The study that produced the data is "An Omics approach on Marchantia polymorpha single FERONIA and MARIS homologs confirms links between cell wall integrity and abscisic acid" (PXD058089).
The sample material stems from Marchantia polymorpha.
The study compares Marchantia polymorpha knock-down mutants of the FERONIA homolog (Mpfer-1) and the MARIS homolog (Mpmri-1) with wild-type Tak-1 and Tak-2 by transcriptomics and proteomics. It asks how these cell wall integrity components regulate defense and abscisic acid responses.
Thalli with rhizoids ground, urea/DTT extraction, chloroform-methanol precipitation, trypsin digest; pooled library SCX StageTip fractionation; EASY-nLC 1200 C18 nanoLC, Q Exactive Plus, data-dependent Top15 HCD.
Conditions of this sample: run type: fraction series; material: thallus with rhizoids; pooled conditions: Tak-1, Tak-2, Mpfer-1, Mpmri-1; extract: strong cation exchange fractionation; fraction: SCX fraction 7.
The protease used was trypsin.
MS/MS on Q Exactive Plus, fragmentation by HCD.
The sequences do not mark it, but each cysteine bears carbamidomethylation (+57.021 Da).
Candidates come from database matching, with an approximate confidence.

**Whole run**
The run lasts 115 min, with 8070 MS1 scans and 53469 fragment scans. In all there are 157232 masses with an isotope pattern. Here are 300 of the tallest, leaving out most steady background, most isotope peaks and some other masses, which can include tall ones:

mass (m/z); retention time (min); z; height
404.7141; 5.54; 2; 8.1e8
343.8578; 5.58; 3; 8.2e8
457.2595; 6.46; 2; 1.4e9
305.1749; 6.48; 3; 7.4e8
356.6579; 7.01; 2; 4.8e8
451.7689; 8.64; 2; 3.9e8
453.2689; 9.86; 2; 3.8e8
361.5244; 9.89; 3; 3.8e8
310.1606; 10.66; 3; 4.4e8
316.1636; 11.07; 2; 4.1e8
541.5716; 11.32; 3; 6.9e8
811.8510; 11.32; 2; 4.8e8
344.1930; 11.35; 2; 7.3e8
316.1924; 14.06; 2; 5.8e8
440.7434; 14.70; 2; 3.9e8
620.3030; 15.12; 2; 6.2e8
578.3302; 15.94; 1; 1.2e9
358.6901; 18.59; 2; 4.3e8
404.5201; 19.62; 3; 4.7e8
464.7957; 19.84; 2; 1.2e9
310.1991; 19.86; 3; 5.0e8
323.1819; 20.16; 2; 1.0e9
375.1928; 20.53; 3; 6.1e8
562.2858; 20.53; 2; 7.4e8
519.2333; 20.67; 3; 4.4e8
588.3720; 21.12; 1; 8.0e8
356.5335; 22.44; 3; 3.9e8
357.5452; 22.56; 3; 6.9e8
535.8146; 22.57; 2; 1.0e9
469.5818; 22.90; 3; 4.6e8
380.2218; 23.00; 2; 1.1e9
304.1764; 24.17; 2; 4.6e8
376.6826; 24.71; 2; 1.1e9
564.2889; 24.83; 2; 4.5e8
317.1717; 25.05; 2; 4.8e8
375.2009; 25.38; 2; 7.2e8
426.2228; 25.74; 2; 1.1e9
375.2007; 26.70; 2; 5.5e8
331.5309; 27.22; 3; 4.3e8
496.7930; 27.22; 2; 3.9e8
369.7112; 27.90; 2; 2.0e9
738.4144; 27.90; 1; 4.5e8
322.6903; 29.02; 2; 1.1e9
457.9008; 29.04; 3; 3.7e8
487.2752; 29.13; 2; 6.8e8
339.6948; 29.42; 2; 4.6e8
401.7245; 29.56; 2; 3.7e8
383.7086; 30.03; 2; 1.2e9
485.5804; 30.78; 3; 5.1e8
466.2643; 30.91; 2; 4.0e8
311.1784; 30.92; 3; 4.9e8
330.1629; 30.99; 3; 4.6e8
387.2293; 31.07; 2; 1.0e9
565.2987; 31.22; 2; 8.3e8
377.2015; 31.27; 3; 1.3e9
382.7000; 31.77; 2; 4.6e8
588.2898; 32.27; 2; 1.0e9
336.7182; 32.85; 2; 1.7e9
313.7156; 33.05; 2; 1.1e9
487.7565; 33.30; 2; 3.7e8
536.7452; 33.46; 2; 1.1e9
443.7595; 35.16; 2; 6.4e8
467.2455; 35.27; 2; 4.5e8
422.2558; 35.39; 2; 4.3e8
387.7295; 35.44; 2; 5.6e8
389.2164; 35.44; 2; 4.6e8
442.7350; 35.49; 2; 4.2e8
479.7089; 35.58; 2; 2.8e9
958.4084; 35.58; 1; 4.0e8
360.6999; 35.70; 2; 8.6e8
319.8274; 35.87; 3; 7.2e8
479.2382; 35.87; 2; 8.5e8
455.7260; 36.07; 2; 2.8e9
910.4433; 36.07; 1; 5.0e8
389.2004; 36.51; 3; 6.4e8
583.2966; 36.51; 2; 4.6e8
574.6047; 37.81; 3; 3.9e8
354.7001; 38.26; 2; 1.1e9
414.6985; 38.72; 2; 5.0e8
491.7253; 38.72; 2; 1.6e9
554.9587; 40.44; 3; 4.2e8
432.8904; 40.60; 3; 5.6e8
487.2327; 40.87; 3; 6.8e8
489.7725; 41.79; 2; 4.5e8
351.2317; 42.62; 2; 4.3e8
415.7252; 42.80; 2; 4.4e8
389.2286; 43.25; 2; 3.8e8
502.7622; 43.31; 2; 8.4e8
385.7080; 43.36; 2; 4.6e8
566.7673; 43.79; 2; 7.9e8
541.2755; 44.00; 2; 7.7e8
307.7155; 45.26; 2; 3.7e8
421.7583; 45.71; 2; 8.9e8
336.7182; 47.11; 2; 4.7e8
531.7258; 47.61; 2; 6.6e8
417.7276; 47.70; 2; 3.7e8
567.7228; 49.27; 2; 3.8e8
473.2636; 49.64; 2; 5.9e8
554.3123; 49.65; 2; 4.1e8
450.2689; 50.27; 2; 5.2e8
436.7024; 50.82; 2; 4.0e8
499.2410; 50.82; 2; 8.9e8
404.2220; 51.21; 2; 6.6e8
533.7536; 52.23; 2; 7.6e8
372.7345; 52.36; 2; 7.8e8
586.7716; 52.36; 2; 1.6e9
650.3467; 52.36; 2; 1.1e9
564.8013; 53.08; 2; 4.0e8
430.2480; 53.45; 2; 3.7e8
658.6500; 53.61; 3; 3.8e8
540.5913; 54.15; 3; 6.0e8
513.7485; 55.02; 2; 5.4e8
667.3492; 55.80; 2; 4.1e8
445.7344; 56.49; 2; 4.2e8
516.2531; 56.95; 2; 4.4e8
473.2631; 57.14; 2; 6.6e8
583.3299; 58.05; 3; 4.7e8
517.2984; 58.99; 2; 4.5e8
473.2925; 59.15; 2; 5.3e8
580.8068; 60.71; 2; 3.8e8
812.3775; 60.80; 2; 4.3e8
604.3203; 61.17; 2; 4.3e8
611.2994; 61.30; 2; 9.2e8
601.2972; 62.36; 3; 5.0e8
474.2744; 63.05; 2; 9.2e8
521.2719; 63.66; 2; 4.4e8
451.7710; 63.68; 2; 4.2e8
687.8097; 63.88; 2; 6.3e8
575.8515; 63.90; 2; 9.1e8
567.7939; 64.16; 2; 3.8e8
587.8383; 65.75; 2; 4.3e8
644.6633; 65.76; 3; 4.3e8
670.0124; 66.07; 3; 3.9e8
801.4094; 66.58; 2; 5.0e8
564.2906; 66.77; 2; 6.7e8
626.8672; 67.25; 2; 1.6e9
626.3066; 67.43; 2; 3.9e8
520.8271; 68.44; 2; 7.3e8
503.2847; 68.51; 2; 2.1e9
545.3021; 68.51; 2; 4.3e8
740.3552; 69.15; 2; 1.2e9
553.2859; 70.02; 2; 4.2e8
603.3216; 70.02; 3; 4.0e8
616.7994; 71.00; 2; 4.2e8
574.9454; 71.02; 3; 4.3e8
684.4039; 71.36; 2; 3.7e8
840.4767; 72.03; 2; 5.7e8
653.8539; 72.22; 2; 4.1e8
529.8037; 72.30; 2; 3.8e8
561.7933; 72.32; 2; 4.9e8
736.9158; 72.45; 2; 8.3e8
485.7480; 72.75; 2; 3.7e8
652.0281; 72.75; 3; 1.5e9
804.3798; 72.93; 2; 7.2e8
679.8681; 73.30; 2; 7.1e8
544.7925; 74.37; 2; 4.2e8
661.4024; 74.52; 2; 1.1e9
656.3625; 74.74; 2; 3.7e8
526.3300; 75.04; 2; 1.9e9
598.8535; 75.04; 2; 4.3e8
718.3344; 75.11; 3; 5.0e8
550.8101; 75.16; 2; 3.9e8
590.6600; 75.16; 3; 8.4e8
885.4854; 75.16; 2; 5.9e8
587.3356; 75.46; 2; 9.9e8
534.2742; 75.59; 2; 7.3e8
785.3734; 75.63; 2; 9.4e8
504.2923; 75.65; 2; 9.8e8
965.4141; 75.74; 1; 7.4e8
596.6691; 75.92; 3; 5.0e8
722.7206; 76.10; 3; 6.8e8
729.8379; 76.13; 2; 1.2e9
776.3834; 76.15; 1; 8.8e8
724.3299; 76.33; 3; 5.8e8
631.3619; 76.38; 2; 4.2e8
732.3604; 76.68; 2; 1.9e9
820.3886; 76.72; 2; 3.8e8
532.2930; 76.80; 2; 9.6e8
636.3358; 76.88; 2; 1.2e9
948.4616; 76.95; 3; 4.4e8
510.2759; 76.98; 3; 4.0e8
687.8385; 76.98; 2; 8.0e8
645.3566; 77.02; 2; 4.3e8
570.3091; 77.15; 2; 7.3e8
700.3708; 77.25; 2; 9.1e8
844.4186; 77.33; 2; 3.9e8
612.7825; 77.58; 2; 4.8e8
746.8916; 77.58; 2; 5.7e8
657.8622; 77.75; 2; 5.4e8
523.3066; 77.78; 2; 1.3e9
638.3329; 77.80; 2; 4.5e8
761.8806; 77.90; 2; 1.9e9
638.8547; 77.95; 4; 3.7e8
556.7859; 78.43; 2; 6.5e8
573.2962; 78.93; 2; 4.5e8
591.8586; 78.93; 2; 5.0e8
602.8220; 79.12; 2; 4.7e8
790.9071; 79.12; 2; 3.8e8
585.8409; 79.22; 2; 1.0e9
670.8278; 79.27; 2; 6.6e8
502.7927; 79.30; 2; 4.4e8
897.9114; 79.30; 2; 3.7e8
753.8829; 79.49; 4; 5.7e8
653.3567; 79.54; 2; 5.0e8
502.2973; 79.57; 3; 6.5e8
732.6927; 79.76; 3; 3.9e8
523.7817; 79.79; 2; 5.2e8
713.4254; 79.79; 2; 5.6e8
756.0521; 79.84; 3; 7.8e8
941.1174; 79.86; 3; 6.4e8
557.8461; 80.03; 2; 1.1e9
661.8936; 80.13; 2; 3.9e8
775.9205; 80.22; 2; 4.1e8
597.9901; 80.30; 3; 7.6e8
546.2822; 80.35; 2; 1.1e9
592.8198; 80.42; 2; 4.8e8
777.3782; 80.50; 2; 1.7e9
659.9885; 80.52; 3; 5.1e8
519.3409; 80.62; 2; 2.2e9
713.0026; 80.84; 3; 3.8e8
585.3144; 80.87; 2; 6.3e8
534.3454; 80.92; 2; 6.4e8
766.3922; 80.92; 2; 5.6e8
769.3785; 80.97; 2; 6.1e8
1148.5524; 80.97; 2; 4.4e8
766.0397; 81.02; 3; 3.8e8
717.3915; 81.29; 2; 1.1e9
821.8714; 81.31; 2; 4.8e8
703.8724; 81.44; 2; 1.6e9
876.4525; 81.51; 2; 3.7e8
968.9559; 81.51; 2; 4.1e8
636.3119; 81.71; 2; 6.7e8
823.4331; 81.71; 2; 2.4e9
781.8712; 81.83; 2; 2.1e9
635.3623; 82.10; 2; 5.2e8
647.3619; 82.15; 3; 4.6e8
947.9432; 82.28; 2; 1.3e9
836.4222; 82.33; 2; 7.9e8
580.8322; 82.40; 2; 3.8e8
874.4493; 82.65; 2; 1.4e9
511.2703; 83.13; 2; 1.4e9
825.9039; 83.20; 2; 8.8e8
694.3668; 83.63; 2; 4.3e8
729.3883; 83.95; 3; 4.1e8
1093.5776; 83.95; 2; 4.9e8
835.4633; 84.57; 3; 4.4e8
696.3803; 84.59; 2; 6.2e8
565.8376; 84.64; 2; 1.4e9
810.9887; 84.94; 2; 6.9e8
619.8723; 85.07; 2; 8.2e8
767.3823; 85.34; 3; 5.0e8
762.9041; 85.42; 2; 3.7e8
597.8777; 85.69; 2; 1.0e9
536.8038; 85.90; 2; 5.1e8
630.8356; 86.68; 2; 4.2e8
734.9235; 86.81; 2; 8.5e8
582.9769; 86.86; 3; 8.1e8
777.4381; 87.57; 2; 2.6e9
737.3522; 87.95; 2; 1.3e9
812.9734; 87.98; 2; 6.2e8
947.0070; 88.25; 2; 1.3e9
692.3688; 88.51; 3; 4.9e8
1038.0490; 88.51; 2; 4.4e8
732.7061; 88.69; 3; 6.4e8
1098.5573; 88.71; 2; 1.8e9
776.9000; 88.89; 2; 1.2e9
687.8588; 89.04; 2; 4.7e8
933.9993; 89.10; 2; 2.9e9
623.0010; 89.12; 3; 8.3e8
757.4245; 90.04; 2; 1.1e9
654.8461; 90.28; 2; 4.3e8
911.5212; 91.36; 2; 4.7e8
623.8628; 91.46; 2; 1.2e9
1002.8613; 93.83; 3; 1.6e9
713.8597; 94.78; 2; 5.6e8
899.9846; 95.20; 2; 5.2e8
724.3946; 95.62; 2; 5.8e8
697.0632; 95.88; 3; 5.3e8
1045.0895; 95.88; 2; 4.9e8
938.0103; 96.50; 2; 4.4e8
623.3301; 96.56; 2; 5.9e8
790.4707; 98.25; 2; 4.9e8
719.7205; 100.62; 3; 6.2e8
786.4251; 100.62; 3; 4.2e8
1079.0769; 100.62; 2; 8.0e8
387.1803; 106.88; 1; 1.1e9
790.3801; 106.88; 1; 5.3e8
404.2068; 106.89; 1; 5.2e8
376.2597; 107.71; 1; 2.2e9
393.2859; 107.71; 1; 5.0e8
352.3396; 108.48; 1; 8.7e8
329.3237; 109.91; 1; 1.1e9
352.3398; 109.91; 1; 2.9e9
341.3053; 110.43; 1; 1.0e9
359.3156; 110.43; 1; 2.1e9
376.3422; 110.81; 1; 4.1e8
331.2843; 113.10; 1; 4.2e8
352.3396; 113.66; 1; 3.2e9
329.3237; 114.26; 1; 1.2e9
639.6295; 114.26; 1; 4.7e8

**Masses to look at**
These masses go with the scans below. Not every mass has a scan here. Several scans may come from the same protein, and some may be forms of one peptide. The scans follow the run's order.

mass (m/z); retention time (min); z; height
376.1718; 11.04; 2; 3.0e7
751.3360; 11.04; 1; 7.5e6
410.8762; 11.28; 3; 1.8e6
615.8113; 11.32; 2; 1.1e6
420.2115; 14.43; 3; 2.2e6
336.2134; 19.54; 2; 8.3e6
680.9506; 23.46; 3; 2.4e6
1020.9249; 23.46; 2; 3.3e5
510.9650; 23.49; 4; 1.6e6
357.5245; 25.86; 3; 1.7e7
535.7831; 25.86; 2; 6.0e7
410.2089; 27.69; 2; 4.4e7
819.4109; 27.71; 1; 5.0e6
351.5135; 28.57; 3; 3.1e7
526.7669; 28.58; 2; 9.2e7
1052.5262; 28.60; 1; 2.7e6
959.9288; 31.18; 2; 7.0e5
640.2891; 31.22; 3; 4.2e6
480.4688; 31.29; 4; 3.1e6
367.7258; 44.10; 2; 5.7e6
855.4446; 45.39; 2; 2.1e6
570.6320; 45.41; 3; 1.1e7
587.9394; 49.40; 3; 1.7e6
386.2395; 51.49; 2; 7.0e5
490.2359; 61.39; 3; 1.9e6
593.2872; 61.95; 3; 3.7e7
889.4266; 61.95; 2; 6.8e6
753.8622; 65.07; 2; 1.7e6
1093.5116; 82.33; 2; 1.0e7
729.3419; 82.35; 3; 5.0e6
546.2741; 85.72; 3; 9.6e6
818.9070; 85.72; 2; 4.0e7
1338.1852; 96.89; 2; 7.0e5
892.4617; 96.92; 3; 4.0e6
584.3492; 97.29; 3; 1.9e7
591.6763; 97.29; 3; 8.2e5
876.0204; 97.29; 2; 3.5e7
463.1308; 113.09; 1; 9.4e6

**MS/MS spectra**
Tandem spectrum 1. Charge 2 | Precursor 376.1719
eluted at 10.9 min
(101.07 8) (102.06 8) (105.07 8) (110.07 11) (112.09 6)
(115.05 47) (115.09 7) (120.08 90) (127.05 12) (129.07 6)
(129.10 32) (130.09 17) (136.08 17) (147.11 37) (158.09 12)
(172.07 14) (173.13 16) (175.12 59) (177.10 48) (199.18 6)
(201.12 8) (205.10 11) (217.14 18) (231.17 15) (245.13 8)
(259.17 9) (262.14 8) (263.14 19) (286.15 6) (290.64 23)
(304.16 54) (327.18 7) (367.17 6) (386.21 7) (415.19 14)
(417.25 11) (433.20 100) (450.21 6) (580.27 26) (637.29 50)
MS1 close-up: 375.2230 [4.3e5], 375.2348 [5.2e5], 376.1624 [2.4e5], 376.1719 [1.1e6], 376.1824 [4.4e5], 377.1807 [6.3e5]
Peak identities:
m/z 175.12: y1
m/z 304.16: y2
m/z 433.20: y3
m/z 580.27: y4
m/z 290.64: y4(2+)
m/z 637.29: y5
m/z 115.05: b2
m/z 172.07: b3
m/z 158.09: y1-NH3
m/z 286.15: y2-H2O
m/z 415.19: y3-H2O
m/z 367.17: precursor-H2O(2+)
m/z 177.10: GF-CO internal
m/z 205.10: GF internal
m/z 102.06: E immonium
m/z 112.09: R-NH3 immonium
m/z 120.08: F immonium
Suggested sequence: GGGFEER (0.99)

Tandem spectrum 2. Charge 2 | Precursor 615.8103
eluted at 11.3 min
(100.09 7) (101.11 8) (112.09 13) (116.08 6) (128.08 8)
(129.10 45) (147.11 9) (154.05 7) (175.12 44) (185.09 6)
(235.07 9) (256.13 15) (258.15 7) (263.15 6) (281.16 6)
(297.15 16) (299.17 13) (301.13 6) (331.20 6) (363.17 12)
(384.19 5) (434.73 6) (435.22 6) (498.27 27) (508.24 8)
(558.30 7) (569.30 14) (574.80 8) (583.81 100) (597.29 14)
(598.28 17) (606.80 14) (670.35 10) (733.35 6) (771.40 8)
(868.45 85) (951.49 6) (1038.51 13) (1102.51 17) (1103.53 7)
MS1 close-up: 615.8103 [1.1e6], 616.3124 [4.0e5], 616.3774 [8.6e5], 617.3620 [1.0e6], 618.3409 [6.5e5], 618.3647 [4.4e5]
Peak identities:
m/z 175.12: y1
m/z 498.27: y4
m/z 569.30: y5
m/z 670.35: y6
m/z 771.40: y7
m/z 868.45: y8
m/z 434.73: y8(2+)
m/z 508.24: y9(2+)
m/z 1102.51: y10
m/z 363.17: b3
m/z 733.35: b7
m/z 384.19: y3-NH3
m/z 951.49: y9-CH4SO
m/z 1038.51: y10-CH4SO
m/z 299.17: b3-CH4SO
m/z 101.11: a1
m/z 583.81: precursor-CH4SO(2+)
m/z 606.80: precursor-H2O(2+)
m/z 235.07: SM[Oxidation] internal
m/z 112.09: R-NH3 immonium
Suggested sequence: KSM[Oxidation]PTTAPPER (0.99)

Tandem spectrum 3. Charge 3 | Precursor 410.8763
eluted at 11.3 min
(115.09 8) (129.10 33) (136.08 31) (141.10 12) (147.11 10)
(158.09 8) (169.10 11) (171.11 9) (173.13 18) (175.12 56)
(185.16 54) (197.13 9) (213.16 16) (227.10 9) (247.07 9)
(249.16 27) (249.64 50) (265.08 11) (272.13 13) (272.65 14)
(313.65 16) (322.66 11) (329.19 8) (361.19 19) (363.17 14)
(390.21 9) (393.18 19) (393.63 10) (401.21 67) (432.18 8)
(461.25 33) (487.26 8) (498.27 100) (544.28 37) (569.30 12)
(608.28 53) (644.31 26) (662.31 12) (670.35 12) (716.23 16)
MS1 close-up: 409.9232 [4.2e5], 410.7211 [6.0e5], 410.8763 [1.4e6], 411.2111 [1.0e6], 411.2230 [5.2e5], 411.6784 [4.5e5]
The same neutral mass as scan 2, in a different charge state and at about the same time. Shared peaks include that scan's b3, y1, y4, y5 and y6.
Peak identities:
m/z 175.12: y1
m/z 401.21: y3
m/z 498.27: y4
m/z 249.64: y4(2+)
m/z 569.30: y5
m/z 670.35: y6
m/z 363.17: b3
m/z 662.31: b6
m/z 158.09: y1-NH3
m/z 272.13: b5-H2O(2+)
m/z 644.31: b6-H2O
m/z 322.66: b6-H2O(2+)
m/z 141.10: AP-CO internal
m/z 169.10: AP internal
m/z 227.10: PE internal
Suggested sequence: KSM[Oxidation]PTTAPPER (0.99)

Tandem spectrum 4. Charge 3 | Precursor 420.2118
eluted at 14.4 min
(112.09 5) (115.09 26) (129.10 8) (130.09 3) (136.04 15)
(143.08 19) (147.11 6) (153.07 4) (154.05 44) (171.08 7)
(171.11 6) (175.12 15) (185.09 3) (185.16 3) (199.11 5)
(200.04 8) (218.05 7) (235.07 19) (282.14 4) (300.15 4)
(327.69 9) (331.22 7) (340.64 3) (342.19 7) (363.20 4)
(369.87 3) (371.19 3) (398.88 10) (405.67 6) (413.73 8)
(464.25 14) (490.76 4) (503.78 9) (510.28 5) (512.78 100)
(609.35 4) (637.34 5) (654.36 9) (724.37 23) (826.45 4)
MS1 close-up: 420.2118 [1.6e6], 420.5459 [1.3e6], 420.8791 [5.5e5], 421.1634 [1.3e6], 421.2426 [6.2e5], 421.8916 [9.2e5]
Peak identities:
m/z 175.12: y1
m/z 331.22: y2
m/z 654.36: y5
m/z 327.69: y5(2+)
m/z 363.20: y6(2+)
m/z 826.45: y7
m/z 413.73: y7(2+)
m/z 464.25: y8(2+)
m/z 512.78: y9(2+)
m/z 342.19: y9(3+)
m/z 235.07: b2
m/z 637.34: y5-NH3
m/z 503.78: y9-H2O(2+)
m/z 171.08: b2-CH4SO
m/z 398.88: precursor-CH4SO(3+)
m/z 171.11: PT-CO internal
m/z 199.11: PT internal
m/z 282.14: PTT-H2O internal
m/z 300.15: PTT internal
m/z 371.19: PTTA internal
m/z 112.09: R-NH3 immonium
Suggested sequence: SM[Oxidation]PTTAPPERR (0.99)

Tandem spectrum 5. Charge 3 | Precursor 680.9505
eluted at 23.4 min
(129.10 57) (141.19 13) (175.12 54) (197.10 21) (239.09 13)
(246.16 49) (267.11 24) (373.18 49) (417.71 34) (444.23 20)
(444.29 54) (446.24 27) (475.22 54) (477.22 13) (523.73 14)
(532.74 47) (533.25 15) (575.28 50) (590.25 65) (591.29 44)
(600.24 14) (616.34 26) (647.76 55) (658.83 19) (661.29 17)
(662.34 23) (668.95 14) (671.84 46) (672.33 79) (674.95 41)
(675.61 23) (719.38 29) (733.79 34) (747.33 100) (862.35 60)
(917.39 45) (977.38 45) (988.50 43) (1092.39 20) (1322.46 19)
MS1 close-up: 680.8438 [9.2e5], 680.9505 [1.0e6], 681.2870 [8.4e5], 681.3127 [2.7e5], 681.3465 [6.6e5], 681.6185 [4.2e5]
Peak identities:
m/z 175.12: y1
m/z 246.16: y2
m/z 446.24: y4
m/z 575.28: y5
m/z 747.33: y7
m/z 862.35: y8
m/z 977.38: y9
m/z 1092.39: y10
m/z 1322.46: y12
m/z 591.29: b5
m/z 719.38: b6
m/z 417.71: b7(2+)
m/z 475.22: b8(2+)
m/z 532.74: b9(2+)
m/z 590.25: b10(2+)
m/z 647.76: b11(2+)
m/z 733.79: b13(2+)
m/z 197.10: b2-NH3
m/z 523.73: b9-H2O(2+)
m/z 674.95: precursor-H2O(3+)
Suggested sequence: GRETFKDDDDDGDEAEAR (0.99)
Likely interfering peptide: RTDSPTGSDVAVR, 2+, precursor 680.85. Ions: b3 373.18, y4 444.29, b9 917.39, y10 988.50

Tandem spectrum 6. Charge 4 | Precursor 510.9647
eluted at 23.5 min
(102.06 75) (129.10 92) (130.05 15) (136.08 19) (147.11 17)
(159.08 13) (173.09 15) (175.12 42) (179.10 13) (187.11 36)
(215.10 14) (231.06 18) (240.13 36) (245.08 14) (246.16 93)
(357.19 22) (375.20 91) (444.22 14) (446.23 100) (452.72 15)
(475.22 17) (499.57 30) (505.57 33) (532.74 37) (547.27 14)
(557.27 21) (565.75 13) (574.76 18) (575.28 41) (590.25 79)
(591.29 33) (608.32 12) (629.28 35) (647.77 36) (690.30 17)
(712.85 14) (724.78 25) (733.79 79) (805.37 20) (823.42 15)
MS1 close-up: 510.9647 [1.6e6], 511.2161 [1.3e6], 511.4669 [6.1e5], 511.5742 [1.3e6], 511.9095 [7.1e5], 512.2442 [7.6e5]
Same neutral mass as scan 5, in a different charge state and at about the same time. Recurring here: that scan's b9(2+), b10(2+), b11(2+), b13(2+), y1, y2, y4 and y5.
Peak identities:
m/z 175.12: y1
m/z 246.16: y2
m/z 375.20: y3
m/z 446.23: y4
m/z 575.28: y5
m/z 690.30: y6
m/z 444.22: b4
m/z 591.29: b5
m/z 475.22: b8(2+)
m/z 532.74: b9(2+)
m/z 590.25: b10(2+)
m/z 647.77: b11(2+)
m/z 733.79: b13(2+)
m/z 357.19: y3-H2O
m/z 179.10: y3-H2O(2+)
m/z 557.27: y5-H2O
m/z 724.78: b13-H2O(2+)
m/z 231.06: DD internal
m/z 245.08: DE internal
m/z 102.06: E immonium
Suggested sequence: GRETFKDDDDDGDEAEAR (0.99)

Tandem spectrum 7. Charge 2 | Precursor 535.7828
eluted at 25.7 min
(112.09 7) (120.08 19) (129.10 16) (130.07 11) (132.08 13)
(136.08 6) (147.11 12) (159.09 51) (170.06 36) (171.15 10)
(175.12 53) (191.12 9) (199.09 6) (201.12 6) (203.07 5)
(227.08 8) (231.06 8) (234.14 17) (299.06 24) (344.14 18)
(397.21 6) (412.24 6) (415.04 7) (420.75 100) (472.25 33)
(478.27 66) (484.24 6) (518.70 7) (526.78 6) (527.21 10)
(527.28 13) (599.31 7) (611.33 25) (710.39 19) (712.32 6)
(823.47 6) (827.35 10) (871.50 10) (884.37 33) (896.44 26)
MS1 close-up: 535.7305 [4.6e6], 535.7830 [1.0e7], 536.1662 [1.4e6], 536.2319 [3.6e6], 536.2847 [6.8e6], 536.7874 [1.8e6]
Peak identities:
m/z 175.12: y1
m/z 472.25: y4
m/z 420.75: y7(2+)
m/z 478.27: y8(2+)
m/z 231.06: b2
m/z 344.14: b3
m/z 599.31: b5
m/z 896.44: b8
m/z 611.33: y5-NH3
m/z 710.39: y6-NH3
m/z 823.47: y7-NH3
m/z 412.24: y7-NH3(2+)
m/z 203.07: a2
m/z 526.78: precursor-H2O(2+)
m/z 112.09: R-NH3 immonium
Suggested sequence: DDLVRPAER (0.99)
Likely interfering peptide: WGDNNSYSK, 2+, precursor 535.73. Ions: y1 147.11, y2 234.14, y3 397.21, y4 484.24, y6 712.32, y7 827.35, y8 884.37

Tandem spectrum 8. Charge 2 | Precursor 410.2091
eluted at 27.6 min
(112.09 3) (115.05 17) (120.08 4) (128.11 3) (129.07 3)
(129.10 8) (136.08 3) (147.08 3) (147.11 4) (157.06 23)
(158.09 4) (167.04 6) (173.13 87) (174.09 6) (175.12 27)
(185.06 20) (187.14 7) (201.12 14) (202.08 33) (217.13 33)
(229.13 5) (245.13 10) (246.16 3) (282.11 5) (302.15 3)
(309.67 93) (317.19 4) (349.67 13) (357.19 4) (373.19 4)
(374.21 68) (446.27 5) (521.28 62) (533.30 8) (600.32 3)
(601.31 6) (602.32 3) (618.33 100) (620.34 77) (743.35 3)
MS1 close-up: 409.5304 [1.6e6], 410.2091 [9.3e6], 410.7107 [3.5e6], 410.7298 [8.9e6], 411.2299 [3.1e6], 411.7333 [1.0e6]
Peak identities:
m/z 175.12: y1
m/z 246.16: y2
m/z 317.19: y3
m/z 374.21: y4
m/z 521.28: y5
m/z 618.33: y6
m/z 309.67: y6(2+)
m/z 202.08: b2
m/z 158.09: y1-NH3
m/z 229.13: y2-NH3
m/z 357.19: y4-NH3
m/z 601.31: y6-NH3
m/z 185.06: b2-NH3
m/z 282.11: b3-NH3
m/z 174.09: a2
m/z 129.07: GA internal
m/z 217.13: PF-CO internal
m/z 245.13: PF internal
m/z 302.15: PFG internal
m/z 373.19: PFGA internal
m/z 112.09: R-NH3 immonium
m/z 120.08: F immonium
Suggested sequence: SNPFGAAR (0.99)

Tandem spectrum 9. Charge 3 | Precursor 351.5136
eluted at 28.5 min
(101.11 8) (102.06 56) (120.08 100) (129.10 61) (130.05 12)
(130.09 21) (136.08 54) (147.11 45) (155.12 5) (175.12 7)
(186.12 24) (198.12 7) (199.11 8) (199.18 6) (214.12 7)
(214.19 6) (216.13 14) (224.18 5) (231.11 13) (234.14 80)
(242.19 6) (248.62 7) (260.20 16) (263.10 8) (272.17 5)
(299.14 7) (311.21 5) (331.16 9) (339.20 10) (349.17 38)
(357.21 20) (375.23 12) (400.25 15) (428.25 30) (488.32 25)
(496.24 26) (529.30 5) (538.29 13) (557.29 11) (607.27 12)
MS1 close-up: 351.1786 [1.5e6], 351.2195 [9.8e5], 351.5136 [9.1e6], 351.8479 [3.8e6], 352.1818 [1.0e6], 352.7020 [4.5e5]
Peak identities:
m/z 147.11: y1
m/z 234.14: y2
m/z 349.17: y3
m/z 496.24: y4
m/z 248.62: y4(2+)
m/z 242.19: b2
m/z 357.21: b3
m/z 428.25: b4
m/z 557.29: b5
m/z 129.10: y1-H2O
m/z 130.09: y1-NH3
m/z 216.13: y2-H2O
m/z 331.16: y3-H2O
m/z 607.27: y5-H2O
m/z 224.18: b2-H2O
m/z 339.20: b3-H2O
m/z 101.11: a1
m/z 214.19: a2
m/z 400.25: a4
m/z 529.30: a5
m/z 263.10: FD internal
m/z 102.06: E immonium
m/z 120.08: F immonium
Suggested sequence: KLDAEFDSK (0.99)

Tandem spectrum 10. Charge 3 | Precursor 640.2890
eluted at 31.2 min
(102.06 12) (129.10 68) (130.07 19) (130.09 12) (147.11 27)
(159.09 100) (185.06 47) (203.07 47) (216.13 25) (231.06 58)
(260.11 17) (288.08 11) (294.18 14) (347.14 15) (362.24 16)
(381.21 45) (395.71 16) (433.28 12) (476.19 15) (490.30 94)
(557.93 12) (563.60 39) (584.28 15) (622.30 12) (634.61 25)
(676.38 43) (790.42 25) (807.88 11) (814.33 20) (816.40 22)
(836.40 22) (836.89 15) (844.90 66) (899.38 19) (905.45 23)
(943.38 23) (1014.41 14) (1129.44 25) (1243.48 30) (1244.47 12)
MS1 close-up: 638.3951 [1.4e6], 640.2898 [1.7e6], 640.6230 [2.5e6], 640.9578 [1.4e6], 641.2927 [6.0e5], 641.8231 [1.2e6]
Peak identities:
m/z 147.11: y1
m/z 362.24: y3
m/z 433.28: y4
m/z 490.30: y5
m/z 676.38: y6
m/z 790.42: y7
m/z 395.71: y7(2+)
m/z 905.45: y8
m/z 816.40: y15(2+)
m/z 844.90: y16(2+)
m/z 563.60: y16(3+)
m/z 231.06: b2
m/z 288.08: b3
m/z 814.33: b8
m/z 943.38: b9
m/z 1014.41: b10
m/z 1129.44: b11
m/z 1243.48: b12
m/z 129.10: y1-H2O
m/z 130.09: y1-NH3
m/z 807.88: y15-NH3(2+)
m/z 203.07: a2
m/z 634.61: precursor-NH3(3+)
m/z 216.13: SK internal
m/z 102.06: E immonium
m/z 159.09: W immonium
Suggested sequence: DDGPSRADEADNWGASKK (0.99)

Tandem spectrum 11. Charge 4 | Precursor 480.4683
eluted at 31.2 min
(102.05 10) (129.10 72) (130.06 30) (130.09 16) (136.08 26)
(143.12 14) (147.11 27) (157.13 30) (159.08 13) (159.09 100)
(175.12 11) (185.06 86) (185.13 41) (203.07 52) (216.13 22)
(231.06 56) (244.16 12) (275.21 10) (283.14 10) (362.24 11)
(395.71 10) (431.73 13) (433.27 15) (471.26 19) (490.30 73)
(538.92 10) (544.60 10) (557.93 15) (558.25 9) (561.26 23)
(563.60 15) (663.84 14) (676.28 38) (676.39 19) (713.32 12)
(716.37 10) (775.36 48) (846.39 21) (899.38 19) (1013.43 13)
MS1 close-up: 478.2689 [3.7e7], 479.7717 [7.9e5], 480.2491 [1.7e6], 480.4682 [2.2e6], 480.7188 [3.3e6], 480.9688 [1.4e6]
The same neutral mass as scan 10, at another charge and at about the same time. Shared peaks include scan 10's b2, y1, y3, y4, y5, y6, y7(2+) and y16(3+).
Peak identities:
m/z 147.11: y1
m/z 275.21: y2
m/z 362.24: y3
m/z 433.27: y4
m/z 490.30: y5
m/z 676.39: y6
m/z 395.71: y7(2+)
m/z 544.60: y15(3+)
m/z 563.60: y16(3+)
m/z 231.06: b2
m/z 129.10: y1-H2O
m/z 130.09: y1-NH3
m/z 203.07: a2
m/z 102.05: E immonium
m/z 159.09: W immonium
Suggested sequence: DDGPSRADEADNWGASKK (0.99)

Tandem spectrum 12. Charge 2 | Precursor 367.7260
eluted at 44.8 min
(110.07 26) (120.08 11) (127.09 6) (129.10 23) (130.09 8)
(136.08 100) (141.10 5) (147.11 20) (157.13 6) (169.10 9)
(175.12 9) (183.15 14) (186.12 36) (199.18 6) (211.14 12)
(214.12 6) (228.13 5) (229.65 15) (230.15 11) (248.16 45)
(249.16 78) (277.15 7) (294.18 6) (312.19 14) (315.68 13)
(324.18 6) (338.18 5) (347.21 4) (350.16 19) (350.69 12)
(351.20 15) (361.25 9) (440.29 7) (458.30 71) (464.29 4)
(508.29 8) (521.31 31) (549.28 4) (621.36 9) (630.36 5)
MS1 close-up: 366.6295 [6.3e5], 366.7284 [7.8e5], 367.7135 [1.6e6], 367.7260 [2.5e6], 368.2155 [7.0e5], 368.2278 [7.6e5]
Peak identities: -
Suggested sequence: no confident match

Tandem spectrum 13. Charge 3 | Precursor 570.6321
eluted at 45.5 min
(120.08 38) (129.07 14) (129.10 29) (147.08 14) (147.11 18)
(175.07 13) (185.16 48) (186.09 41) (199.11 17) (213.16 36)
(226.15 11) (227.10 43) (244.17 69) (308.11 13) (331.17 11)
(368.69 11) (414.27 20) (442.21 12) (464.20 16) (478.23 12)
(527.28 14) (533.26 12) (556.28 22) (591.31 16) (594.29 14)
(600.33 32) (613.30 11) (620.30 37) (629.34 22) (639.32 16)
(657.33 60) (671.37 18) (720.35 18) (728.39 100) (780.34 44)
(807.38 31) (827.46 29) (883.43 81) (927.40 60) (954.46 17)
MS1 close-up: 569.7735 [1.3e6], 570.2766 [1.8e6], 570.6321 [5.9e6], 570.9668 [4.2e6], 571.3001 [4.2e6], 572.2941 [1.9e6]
Peak identities:
m/z 147.11: y1
m/z 244.17: y2
m/z 414.27: y4
m/z 600.33: y6
m/z 671.37: y7
m/z 728.39: y8
m/z 827.46: y9
m/z 527.28: y11(2+)
m/z 175.07: b2
m/z 331.17: b3
m/z 556.28: b5
m/z 657.33: b6
m/z 883.43: b8
m/z 442.21: b8(2+)
m/z 129.10: y1-H2O
m/z 226.15: y2-H2O
m/z 639.32: b6-H2O
m/z 368.69: b7-H2O(2+)
m/z 147.08: a2
m/z 629.34: a6
m/z 129.07: GA internal
m/z 186.09: GAG internal
m/z 199.11: TP internal
m/z 227.10: PE internal
Suggested sequence: SSRPQTPEVGAGEGLPK (0.99)

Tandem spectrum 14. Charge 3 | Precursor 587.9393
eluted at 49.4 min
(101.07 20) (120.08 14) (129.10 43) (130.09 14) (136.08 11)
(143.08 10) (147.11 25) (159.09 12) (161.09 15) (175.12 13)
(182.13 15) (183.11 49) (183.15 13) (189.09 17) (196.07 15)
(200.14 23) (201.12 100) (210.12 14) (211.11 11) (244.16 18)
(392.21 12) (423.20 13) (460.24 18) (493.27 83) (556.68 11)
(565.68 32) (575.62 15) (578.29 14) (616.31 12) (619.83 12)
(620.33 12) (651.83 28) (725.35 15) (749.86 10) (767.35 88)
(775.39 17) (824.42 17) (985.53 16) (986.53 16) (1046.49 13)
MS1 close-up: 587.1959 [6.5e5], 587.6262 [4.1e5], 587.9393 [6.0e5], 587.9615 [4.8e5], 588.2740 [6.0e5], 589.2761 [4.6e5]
Peak identities:
m/z 147.11: y1
m/z 392.21: y4
m/z 578.29: y5
m/z 767.35: y14(2+)
m/z 129.10: y1-H2O
m/z 130.09: y1-NH3
m/z 211.11: b2-H2O
m/z 201.12: a2
m/z 159.09: W immonium
Suggested sequence: DLPSRADEDANWGTSK (0.90)

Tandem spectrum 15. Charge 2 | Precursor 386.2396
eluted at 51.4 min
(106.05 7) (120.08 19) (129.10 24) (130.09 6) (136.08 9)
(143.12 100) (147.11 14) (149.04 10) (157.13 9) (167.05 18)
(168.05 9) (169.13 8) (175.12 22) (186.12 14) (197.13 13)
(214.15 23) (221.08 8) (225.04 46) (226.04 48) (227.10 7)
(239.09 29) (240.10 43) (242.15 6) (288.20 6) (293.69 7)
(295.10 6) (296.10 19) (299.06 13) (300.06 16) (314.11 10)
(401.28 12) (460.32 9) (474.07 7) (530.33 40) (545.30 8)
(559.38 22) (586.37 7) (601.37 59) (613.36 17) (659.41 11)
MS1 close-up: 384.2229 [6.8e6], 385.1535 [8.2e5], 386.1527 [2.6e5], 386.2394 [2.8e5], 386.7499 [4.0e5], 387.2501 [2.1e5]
Peak identities:
m/z 175.12: y1
m/z 288.20: y2
m/z 401.28: y3
m/z 530.33: y4
m/z 601.37: y5
m/z 242.15: b3
m/z 143.12: a2
m/z 214.15: a3
Suggested sequence: LGAEILR (0.95)

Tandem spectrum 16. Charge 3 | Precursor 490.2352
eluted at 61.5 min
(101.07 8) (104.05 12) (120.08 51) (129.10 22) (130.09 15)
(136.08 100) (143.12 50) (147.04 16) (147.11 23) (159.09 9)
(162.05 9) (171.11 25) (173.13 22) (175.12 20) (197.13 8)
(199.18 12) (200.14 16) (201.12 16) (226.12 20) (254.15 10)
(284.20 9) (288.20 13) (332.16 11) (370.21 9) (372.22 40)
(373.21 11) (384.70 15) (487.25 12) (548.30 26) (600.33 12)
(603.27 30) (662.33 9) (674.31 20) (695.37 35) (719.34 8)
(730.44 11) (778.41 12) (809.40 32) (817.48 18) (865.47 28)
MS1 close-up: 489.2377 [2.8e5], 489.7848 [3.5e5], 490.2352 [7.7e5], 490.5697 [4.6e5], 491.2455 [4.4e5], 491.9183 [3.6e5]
Peak identities: -
Suggested sequence: unassigned

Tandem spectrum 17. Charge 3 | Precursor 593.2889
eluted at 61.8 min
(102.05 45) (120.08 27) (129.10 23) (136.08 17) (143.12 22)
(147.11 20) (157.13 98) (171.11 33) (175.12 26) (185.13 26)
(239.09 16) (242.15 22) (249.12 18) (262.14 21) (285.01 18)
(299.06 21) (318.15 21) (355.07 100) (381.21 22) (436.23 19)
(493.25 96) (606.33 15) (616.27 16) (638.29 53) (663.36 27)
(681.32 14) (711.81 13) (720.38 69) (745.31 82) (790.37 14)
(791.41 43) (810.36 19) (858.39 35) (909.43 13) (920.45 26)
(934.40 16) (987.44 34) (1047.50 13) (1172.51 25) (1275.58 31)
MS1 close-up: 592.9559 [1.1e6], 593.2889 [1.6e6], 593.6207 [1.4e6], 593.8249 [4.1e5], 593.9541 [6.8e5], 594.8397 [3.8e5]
Peak identities:
m/z 175.12: y1
m/z 436.23: y4
m/z 493.25: y5
m/z 606.33: y6
m/z 663.36: y7
m/z 720.38: y8
m/z 791.41: y9
m/z 920.45: y10
m/z 616.27: b5
m/z 745.31: b6
m/z 858.39: b7
m/z 987.44: b8
m/z 1172.51: b11
m/z 143.12: GL-CO internal
m/z 171.11: GL internal
m/z 102.05: E immonium
m/z 120.08: F immonium
Suggested sequence: DRTNEEIEAGGLGGGFR (0.99)

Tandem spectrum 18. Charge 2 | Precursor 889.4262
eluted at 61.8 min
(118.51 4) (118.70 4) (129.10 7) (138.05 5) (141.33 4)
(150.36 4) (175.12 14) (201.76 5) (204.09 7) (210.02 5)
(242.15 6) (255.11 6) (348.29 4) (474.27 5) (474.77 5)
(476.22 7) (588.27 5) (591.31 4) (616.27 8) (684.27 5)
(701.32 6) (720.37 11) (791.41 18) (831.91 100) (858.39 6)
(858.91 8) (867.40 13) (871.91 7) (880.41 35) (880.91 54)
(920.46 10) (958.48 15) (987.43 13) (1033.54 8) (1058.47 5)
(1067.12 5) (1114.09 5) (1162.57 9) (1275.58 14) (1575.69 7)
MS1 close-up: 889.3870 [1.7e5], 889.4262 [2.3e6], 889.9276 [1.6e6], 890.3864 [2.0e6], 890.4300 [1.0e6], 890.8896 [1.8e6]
The same neutral mass as scan 17, in a different charge state and at about the same time. Shared peaks include that scan's b7, b8, y1, y8, y9 and y10.
Peak identities:
m/z 175.12: y1
m/z 720.37: y8
m/z 791.41: y9
m/z 920.46: y10
m/z 1033.54: y11
m/z 1162.57: y12
m/z 831.91: y16(2+)
m/z 858.39: b7
m/z 987.43: b8
m/z 1058.47: b9
m/z 255.11: b2-NH3
m/z 880.41: precursor-H2O(2+)
m/z 880.91: precursor-NH3(2+)
Suggested sequence: DRTNEEIEAGGLGGGFR (0.90)

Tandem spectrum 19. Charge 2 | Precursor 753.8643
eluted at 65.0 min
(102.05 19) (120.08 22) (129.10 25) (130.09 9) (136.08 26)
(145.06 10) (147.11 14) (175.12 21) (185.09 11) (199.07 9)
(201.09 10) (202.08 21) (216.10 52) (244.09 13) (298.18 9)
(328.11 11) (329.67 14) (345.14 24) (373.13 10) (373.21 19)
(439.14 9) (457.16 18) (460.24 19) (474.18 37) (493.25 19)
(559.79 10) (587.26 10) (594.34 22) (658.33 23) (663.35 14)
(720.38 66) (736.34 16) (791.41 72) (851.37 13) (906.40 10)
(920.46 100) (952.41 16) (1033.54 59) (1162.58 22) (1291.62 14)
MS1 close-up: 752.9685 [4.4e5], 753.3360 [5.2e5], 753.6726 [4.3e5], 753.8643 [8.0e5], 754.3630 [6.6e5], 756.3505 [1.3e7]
Compared with scan 18, the neutral mass is about 271.12 Da lighter. The peaks in common include that scan's y1, y8, y9, y10, y11 and y12. Moved by the same mass: scan 18's b7 to 587.26 (b5 here).
Peak identities:
m/z 175.12: y1
m/z 493.25: y5
m/z 663.35: y7
m/z 720.38: y8
m/z 791.41: y9
m/z 920.46: y10
m/z 1033.54: y11
m/z 1162.58: y12
m/z 1291.62: y13
m/z 216.10: b2
m/z 345.14: b3
m/z 474.18: b4
m/z 587.26: b5
m/z 199.07: b2-NH3
m/z 328.11: b3-NH3
m/z 457.16: b4-NH3
m/z 201.09: EA internal
m/z 244.09: NE internal
m/z 373.13: NEE internal
m/z 102.05: E immonium
m/z 120.08: F immonium
Suggested sequence: TNEEIEAGGLGGGFR (0.99)

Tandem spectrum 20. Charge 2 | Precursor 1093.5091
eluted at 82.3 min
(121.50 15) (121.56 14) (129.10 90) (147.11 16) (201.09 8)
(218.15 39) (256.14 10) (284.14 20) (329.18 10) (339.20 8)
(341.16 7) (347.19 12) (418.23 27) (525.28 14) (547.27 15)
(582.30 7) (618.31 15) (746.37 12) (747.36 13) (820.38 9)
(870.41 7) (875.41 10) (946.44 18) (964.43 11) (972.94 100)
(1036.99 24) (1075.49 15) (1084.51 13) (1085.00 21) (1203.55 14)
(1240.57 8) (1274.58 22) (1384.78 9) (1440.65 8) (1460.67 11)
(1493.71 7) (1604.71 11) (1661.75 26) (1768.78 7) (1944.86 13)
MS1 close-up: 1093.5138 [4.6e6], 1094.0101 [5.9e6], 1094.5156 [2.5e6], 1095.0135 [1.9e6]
Peak identities:
m/z 147.11: y1
m/z 218.15: y2
m/z 347.19: y3
m/z 418.23: y4
m/z 547.27: y5
m/z 618.31: y6
m/z 746.37: y7
m/z 875.41: y8
m/z 946.44: y9
m/z 1075.49: y10
m/z 1203.55: y11
m/z 1274.58: y12
m/z 1460.67: y13
m/z 1604.71: y15
m/z 1661.75: y16
m/z 1944.86: y18
m/z 972.94: y18(2+)
m/z 1036.99: y19(2+)
m/z 339.20: b3
m/z 525.28: b4
m/z 582.30: b5
m/z 1240.57: b11
m/z 1440.65: b13
m/z 820.38: b15(2+)
m/z 1768.78: b16
m/z 129.10: y1-H2O
m/z 329.18: y3-H2O
m/z 964.43: y18-NH3(2+)
m/z 1084.51: precursor-H2O(2+)
m/z 1085.00: precursor-NH3(2+)
m/z 201.09: EA internal
m/z 256.14: PW-CO internal
m/z 284.14: PW internal
m/z 341.16: PWG internal
Suggested sequence: [Acetyl]-AKPWGGSWAQEAEQAEAEAK (0.99)

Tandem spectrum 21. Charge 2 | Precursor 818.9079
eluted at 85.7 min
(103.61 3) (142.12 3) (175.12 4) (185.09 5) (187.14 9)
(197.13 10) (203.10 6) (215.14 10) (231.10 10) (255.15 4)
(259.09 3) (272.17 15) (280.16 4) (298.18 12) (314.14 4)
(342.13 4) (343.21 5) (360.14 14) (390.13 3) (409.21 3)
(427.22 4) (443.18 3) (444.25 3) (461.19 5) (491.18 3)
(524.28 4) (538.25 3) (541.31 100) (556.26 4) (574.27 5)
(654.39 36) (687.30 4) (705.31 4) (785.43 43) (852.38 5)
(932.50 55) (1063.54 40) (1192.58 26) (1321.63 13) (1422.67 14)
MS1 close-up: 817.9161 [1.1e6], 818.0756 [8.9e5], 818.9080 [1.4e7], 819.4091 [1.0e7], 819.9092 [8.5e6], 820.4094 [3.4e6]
Peak identities:
m/z 175.12: y1
m/z 272.17: y2
m/z 343.21: y3
m/z 444.25: y4
m/z 541.31: y5
m/z 654.39: y6
m/z 785.43: y7
m/z 932.50: y8
m/z 1063.54: y9
m/z 1192.58: y10
m/z 1321.63: y11
m/z 1422.67: y12
m/z 215.14: b2
m/z 574.27: b5
m/z 705.31: b6
m/z 852.38: b7
m/z 255.15: y2-NH3
m/z 524.28: y5-NH3
m/z 197.13: b2-H2O
m/z 298.18: b3-H2O
m/z 427.22: b4-H2O
m/z 556.26: b5-H2O
m/z 687.30: b6-H2O
m/z 187.14: a2
m/z 185.09: TT-H2O internal
m/z 203.10: TT internal
m/z 231.10: TE internal
m/z 259.09: EE internal
m/z 342.13: TEE-H2O internal
m/z 360.14: TEE internal
m/z 390.13: EEM internal
m/z 461.19: TTEE internal
m/z 491.18: TEEM internal
Suggested sequence: LTTEEMFMLPTAPR (0.99)

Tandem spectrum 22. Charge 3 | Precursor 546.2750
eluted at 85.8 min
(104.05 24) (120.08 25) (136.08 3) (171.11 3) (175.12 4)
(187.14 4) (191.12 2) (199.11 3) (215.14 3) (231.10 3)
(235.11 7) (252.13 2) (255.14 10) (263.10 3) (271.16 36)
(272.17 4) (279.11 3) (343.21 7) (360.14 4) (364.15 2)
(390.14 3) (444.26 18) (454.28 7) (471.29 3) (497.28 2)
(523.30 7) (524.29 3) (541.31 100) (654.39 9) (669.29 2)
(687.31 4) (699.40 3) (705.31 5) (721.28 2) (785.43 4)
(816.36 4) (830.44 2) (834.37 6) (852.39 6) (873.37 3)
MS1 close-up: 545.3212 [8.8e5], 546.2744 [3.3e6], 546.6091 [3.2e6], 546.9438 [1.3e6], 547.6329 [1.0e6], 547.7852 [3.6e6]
The same neutral mass as scan 21, in a different charge state and at about the same time. Shared peaks include that scan's b6, y1, y2, y3, y4, y5, y6 and y7.
Peak identities:
m/z 175.12: y1
m/z 272.17: y2
m/z 343.21: y3
m/z 444.26: y4
m/z 541.31: y5
m/z 271.16: y5(2+)
m/z 654.39: y6
m/z 785.43: y7
m/z 215.14: b2
m/z 705.31: b6
m/z 255.14: y2-NH3
m/z 523.30: y5-H2O
m/z 834.37: b7-H2O
m/z 187.14: a2
m/z 171.11: PT-CO internal
m/z 199.11: PT internal
m/z 231.10: TE internal
m/z 279.11: MF internal
m/z 360.14: TEE internal
m/z 104.05: M immonium
m/z 120.08: F immonium
Suggested sequence: LTTEEMFMLPTAPR (0.99)

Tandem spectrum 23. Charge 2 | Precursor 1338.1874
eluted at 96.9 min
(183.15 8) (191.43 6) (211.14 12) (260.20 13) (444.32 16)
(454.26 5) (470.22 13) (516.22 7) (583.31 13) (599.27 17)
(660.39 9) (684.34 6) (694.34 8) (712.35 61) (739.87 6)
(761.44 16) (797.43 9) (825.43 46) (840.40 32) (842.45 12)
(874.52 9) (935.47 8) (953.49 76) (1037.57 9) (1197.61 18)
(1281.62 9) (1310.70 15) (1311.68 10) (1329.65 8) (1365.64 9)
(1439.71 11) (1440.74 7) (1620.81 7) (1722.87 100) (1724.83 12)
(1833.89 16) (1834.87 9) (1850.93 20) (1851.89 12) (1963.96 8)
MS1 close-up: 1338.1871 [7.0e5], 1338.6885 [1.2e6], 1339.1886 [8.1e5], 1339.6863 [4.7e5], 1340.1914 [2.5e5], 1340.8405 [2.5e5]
Peak identities:
m/z 260.20: y2
m/z 444.32: y4
m/z 660.39: y6
m/z 761.44: y7
m/z 874.52: y8
m/z 1197.61: y10
m/z 1310.70: y11
m/z 1722.87: y14
m/z 1850.93: y15
m/z 211.14: b2
m/z 454.26: b5
m/z 583.31: b6
m/z 712.35: b7
m/z 825.43: b8
m/z 953.49: b9
m/z 1833.89: y15-NH3
m/z 694.34: b7-H2O
m/z 183.15: a2
m/z 797.43: a8
m/z 470.22: PVGSE internal
m/z 599.27: PVGSEE internal
Suggested sequence: IPVGSEEIQPWELCYLTTDAIIK (0.99)

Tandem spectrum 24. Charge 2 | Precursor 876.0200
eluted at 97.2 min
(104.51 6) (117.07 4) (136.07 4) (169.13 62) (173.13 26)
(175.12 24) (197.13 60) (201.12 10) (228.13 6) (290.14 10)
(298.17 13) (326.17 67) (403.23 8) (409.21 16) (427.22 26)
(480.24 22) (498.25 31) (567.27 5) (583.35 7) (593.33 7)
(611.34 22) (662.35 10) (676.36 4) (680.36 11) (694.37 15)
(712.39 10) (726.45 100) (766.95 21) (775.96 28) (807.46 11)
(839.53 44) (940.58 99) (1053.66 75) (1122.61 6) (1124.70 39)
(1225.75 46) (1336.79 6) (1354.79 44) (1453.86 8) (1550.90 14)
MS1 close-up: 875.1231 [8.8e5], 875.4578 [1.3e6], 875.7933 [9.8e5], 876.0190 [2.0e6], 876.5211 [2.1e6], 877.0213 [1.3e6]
Peak identities:
m/z 175.12: y1
m/z 290.14: y2
m/z 403.23: y3
m/z 726.45: y6
m/z 839.53: y7
m/z 940.58: y8
m/z 1053.66: y9
m/z 1124.70: y10
m/z 1225.75: y11
m/z 1354.79: y12
m/z 1453.86: y13
m/z 1550.90: y14
m/z 775.96: y14(2+)
m/z 201.12: b2
m/z 298.17: b3
m/z 1336.79: y12-H2O
m/z 766.95: y14-H2O(2+)
m/z 680.36: b7-H2O
m/z 173.13: a2
m/z 169.13: PV-CO internal
m/z 197.13: PV internal
m/z 326.17: PVE internal
m/z 427.22: PVET internal
m/z 498.25: PVETA internal
m/z 611.34: PVETAL internal
Suggested sequence: SIPVETALTLPLLIDR (0.99)

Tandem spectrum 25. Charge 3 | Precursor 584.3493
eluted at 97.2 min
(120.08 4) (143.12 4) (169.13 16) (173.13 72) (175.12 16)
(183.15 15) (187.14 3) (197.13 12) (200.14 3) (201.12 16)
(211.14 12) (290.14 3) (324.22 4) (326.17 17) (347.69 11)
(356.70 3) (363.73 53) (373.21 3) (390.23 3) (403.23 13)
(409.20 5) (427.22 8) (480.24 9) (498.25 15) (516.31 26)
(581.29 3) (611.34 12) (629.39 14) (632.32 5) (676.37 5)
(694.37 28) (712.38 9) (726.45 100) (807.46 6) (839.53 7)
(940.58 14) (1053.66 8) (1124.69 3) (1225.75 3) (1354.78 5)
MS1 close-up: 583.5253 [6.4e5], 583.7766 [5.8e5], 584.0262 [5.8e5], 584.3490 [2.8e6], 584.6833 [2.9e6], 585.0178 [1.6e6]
The same neutral mass as scan 24, in a different charge state and at about the same time. Shared peaks include that scan's y3, y6, y7, y8, y9, y10, y11 and y12.
Peak identities:
m/z 175.12: y1
m/z 290.14: y2
m/z 403.23: y3
m/z 516.31: y4
m/z 629.39: y5
m/z 726.45: y6
m/z 363.73: y6(2+)
m/z 839.53: y7
m/z 940.58: y8
m/z 1053.66: y9
m/z 1124.69: y10
m/z 1225.75: y11
m/z 1354.78: y12
m/z 201.12: b2
m/z 173.13: a2
m/z 169.13: PV-CO internal
m/z 183.15: IP-CO internal
m/z 197.13: PV internal
m/z 211.14: IP internal
m/z 324.22: LPL internal
m/z 326.17: PVE internal
m/z 427.22: PVET internal
m/z 498.25: PVETA internal
m/z 611.34: PVETAL internal
Suggested sequence: SIPVETALTLPLLIDR (0.99)

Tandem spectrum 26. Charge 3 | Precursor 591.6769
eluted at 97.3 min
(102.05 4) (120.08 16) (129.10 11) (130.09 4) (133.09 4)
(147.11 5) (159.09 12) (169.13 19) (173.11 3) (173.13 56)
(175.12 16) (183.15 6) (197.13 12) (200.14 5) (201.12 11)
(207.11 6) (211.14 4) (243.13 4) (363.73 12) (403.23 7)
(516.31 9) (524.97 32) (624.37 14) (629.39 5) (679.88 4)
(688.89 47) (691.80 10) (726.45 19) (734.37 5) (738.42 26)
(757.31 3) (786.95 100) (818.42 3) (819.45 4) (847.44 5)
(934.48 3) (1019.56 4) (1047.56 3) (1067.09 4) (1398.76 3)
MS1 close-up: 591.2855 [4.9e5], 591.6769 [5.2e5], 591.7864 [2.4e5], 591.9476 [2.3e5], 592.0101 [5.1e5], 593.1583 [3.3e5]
Relative to scan 25, this peptide measures about 21.98 Da heavier. The peaks in common include that scan's b2, y1, y3, y4, y5, y6 and y6(2+).
Peak identities:
m/z 175.12: y1
m/z 403.23: y3
m/z 516.31: y4
m/z 629.39: y5
m/z 726.45: y6
m/z 363.73: y6(2+)
m/z 688.89: y12(2+)
m/z 738.42: y13(2+)
m/z 786.95: y14(2+)
m/z 524.97: y14(3+)
m/z 201.12: b2
m/z 934.48: b9
m/z 1047.56: b10
m/z 679.88: y12-H2O(2+)
m/z 173.13: a2
m/z 1019.56: a10
m/z 169.13: PV-CO internal
m/z 183.15: IP-CO internal
m/z 197.13: PV internal
m/z 211.14: IP internal
Suggested sequence: SIPVETALTLPLLIDR, carrying a sodium ion in place of a proton (+21.982 Da) at an undetermined site (0.90)

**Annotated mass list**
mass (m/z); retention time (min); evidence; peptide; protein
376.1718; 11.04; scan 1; GGGFEER; Uncharacterized protein (A0A176VJN6)
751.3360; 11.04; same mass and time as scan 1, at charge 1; GGGFEER; Uncharacterized protein (A0A176VJN6)
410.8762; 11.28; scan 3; KSM[Oxidation]PTTAPPER; Uncharacterized protein (A0A176VJN6)
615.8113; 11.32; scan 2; KSM[Oxidation]PTTAPPER; Uncharacterized protein (A0A176VJN6)
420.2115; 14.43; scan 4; SM[Oxidation]PTTAPPERR; Uncharacterized protein (A0A176VJN6)
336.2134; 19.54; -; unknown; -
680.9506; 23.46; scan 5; GRETFKDDDDDGDEAEAR; Myb-like domain-containing protein (A0A176VSF2)
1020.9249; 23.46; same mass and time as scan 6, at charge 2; GRETFKDDDDDGDEAEAR; Myb-like domain-containing protein (A0A176VSF2)
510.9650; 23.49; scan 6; GRETFKDDDDDGDEAEAR; Myb-like domain-containing protein (A0A176VSF2)
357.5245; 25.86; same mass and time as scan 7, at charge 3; DDLVRPAER; Uncharacterized protein (A0A176VJN6)
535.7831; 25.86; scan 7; DDLVRPAER; Uncharacterized protein (A0A176VJN6)
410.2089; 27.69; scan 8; SNPFGAAR; Uncharacterized protein (A0A176VJN6)
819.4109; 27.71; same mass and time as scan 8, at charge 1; SNPFGAAR; Uncharacterized protein (A0A176VJN6)
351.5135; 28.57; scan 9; KLDAEFDSK; Uncharacterized protein (A0A176VJN6)
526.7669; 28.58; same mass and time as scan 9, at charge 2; KLDAEFDSK; Uncharacterized protein (A0A176VJN6)
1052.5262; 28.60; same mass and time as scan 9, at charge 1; KLDAEFDSK; Uncharacterized protein (A0A176VJN6)
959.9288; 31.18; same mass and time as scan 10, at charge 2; DDGPSRADEADNWGASKK; Uncharacterized protein (A0A176VJN6)
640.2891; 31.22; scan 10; DDGPSRADEADNWGASKK; Uncharacterized protein (A0A176VJN6)
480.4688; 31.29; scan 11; DDGPSRADEADNWGASKK; Uncharacterized protein (A0A176VJN6)
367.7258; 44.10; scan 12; unknown; -
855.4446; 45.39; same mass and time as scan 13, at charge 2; SSRPQTPEVGAGEGLPK; Uncharacterized protein (A0A176VJN6)
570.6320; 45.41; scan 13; SSRPQTPEVGAGEGLPK; Uncharacterized protein (A0A176VJN6)
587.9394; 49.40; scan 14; DLPSRADEDANWGTSK; Uncharacterized protein (A0A176VJN6)
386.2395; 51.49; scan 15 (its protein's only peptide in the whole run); LGAEILR; HRDC domain-containing protein (A0A176VG03) (rests on one peptide)
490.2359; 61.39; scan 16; unknown; -
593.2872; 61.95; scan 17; DRTNEEIEAGGLGGGFR; Uncharacterized protein (A0A176VJN6)
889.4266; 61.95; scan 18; DRTNEEIEAGGLGGGFR; Uncharacterized protein (A0A176VJN6)
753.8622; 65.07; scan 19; TNEEIEAGGLGGGFR; Uncharacterized protein (A0A176VJN6)
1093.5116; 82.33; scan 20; [Acetyl]-AKPWGGSWAQEAEQAEAEAK; Uncharacterized protein (A0A176VJN6)
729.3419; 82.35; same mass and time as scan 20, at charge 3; [Acetyl]-AKPWGGSWAQEAEQAEAEAK; Uncharacterized protein (A0A176VJN6)
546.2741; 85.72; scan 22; LTTEEMFMLPTAPR; Uncharacterized protein (A0A176VJN6)
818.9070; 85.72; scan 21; LTTEEMFMLPTAPR; Uncharacterized protein (A0A176VJN6)
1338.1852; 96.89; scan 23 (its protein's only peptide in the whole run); IPVGSEEIQPWELCYLTTDAIIK; Peptidase A1 domain-containing protein (A0A176WKC4) (rests on one peptide)
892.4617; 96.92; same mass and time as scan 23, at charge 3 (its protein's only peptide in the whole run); IPVGSEEIQPWELCYLTTDAIIK; Peptidase A1 domain-containing protein (A0A176WKC4) (rests on one peptide)
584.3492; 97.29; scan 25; SIPVETALTLPLLIDR; Uncharacterized protein (A0A176VJN6)
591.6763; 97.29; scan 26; SIPVETALTLPLLIDR and a sodium ion in place of a proton (+21.982 Da), position not fixed by the fragments; Uncharacterized protein (A0A176VJN6)
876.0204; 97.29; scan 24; SIPVETALTLPLLIDR; Uncharacterized protein (A0A176VJN6)
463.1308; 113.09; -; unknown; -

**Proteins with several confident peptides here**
- Scans 1, 2, 3, 4, 7, 8, 9, 10, 11, 13, 14, 17, 18, 19, 20, 21, 22, 24, 25 and 26: 14 peptides of Uncharacterized protein (AXG93_517s1380, A0A176VJN6). These scans cover residues 2-21, 78-108, 160-177, 212-227, 245-251, 278-289, 319-327, 336-351, 390-397, 412-420 and 435-451 of its 508 residues.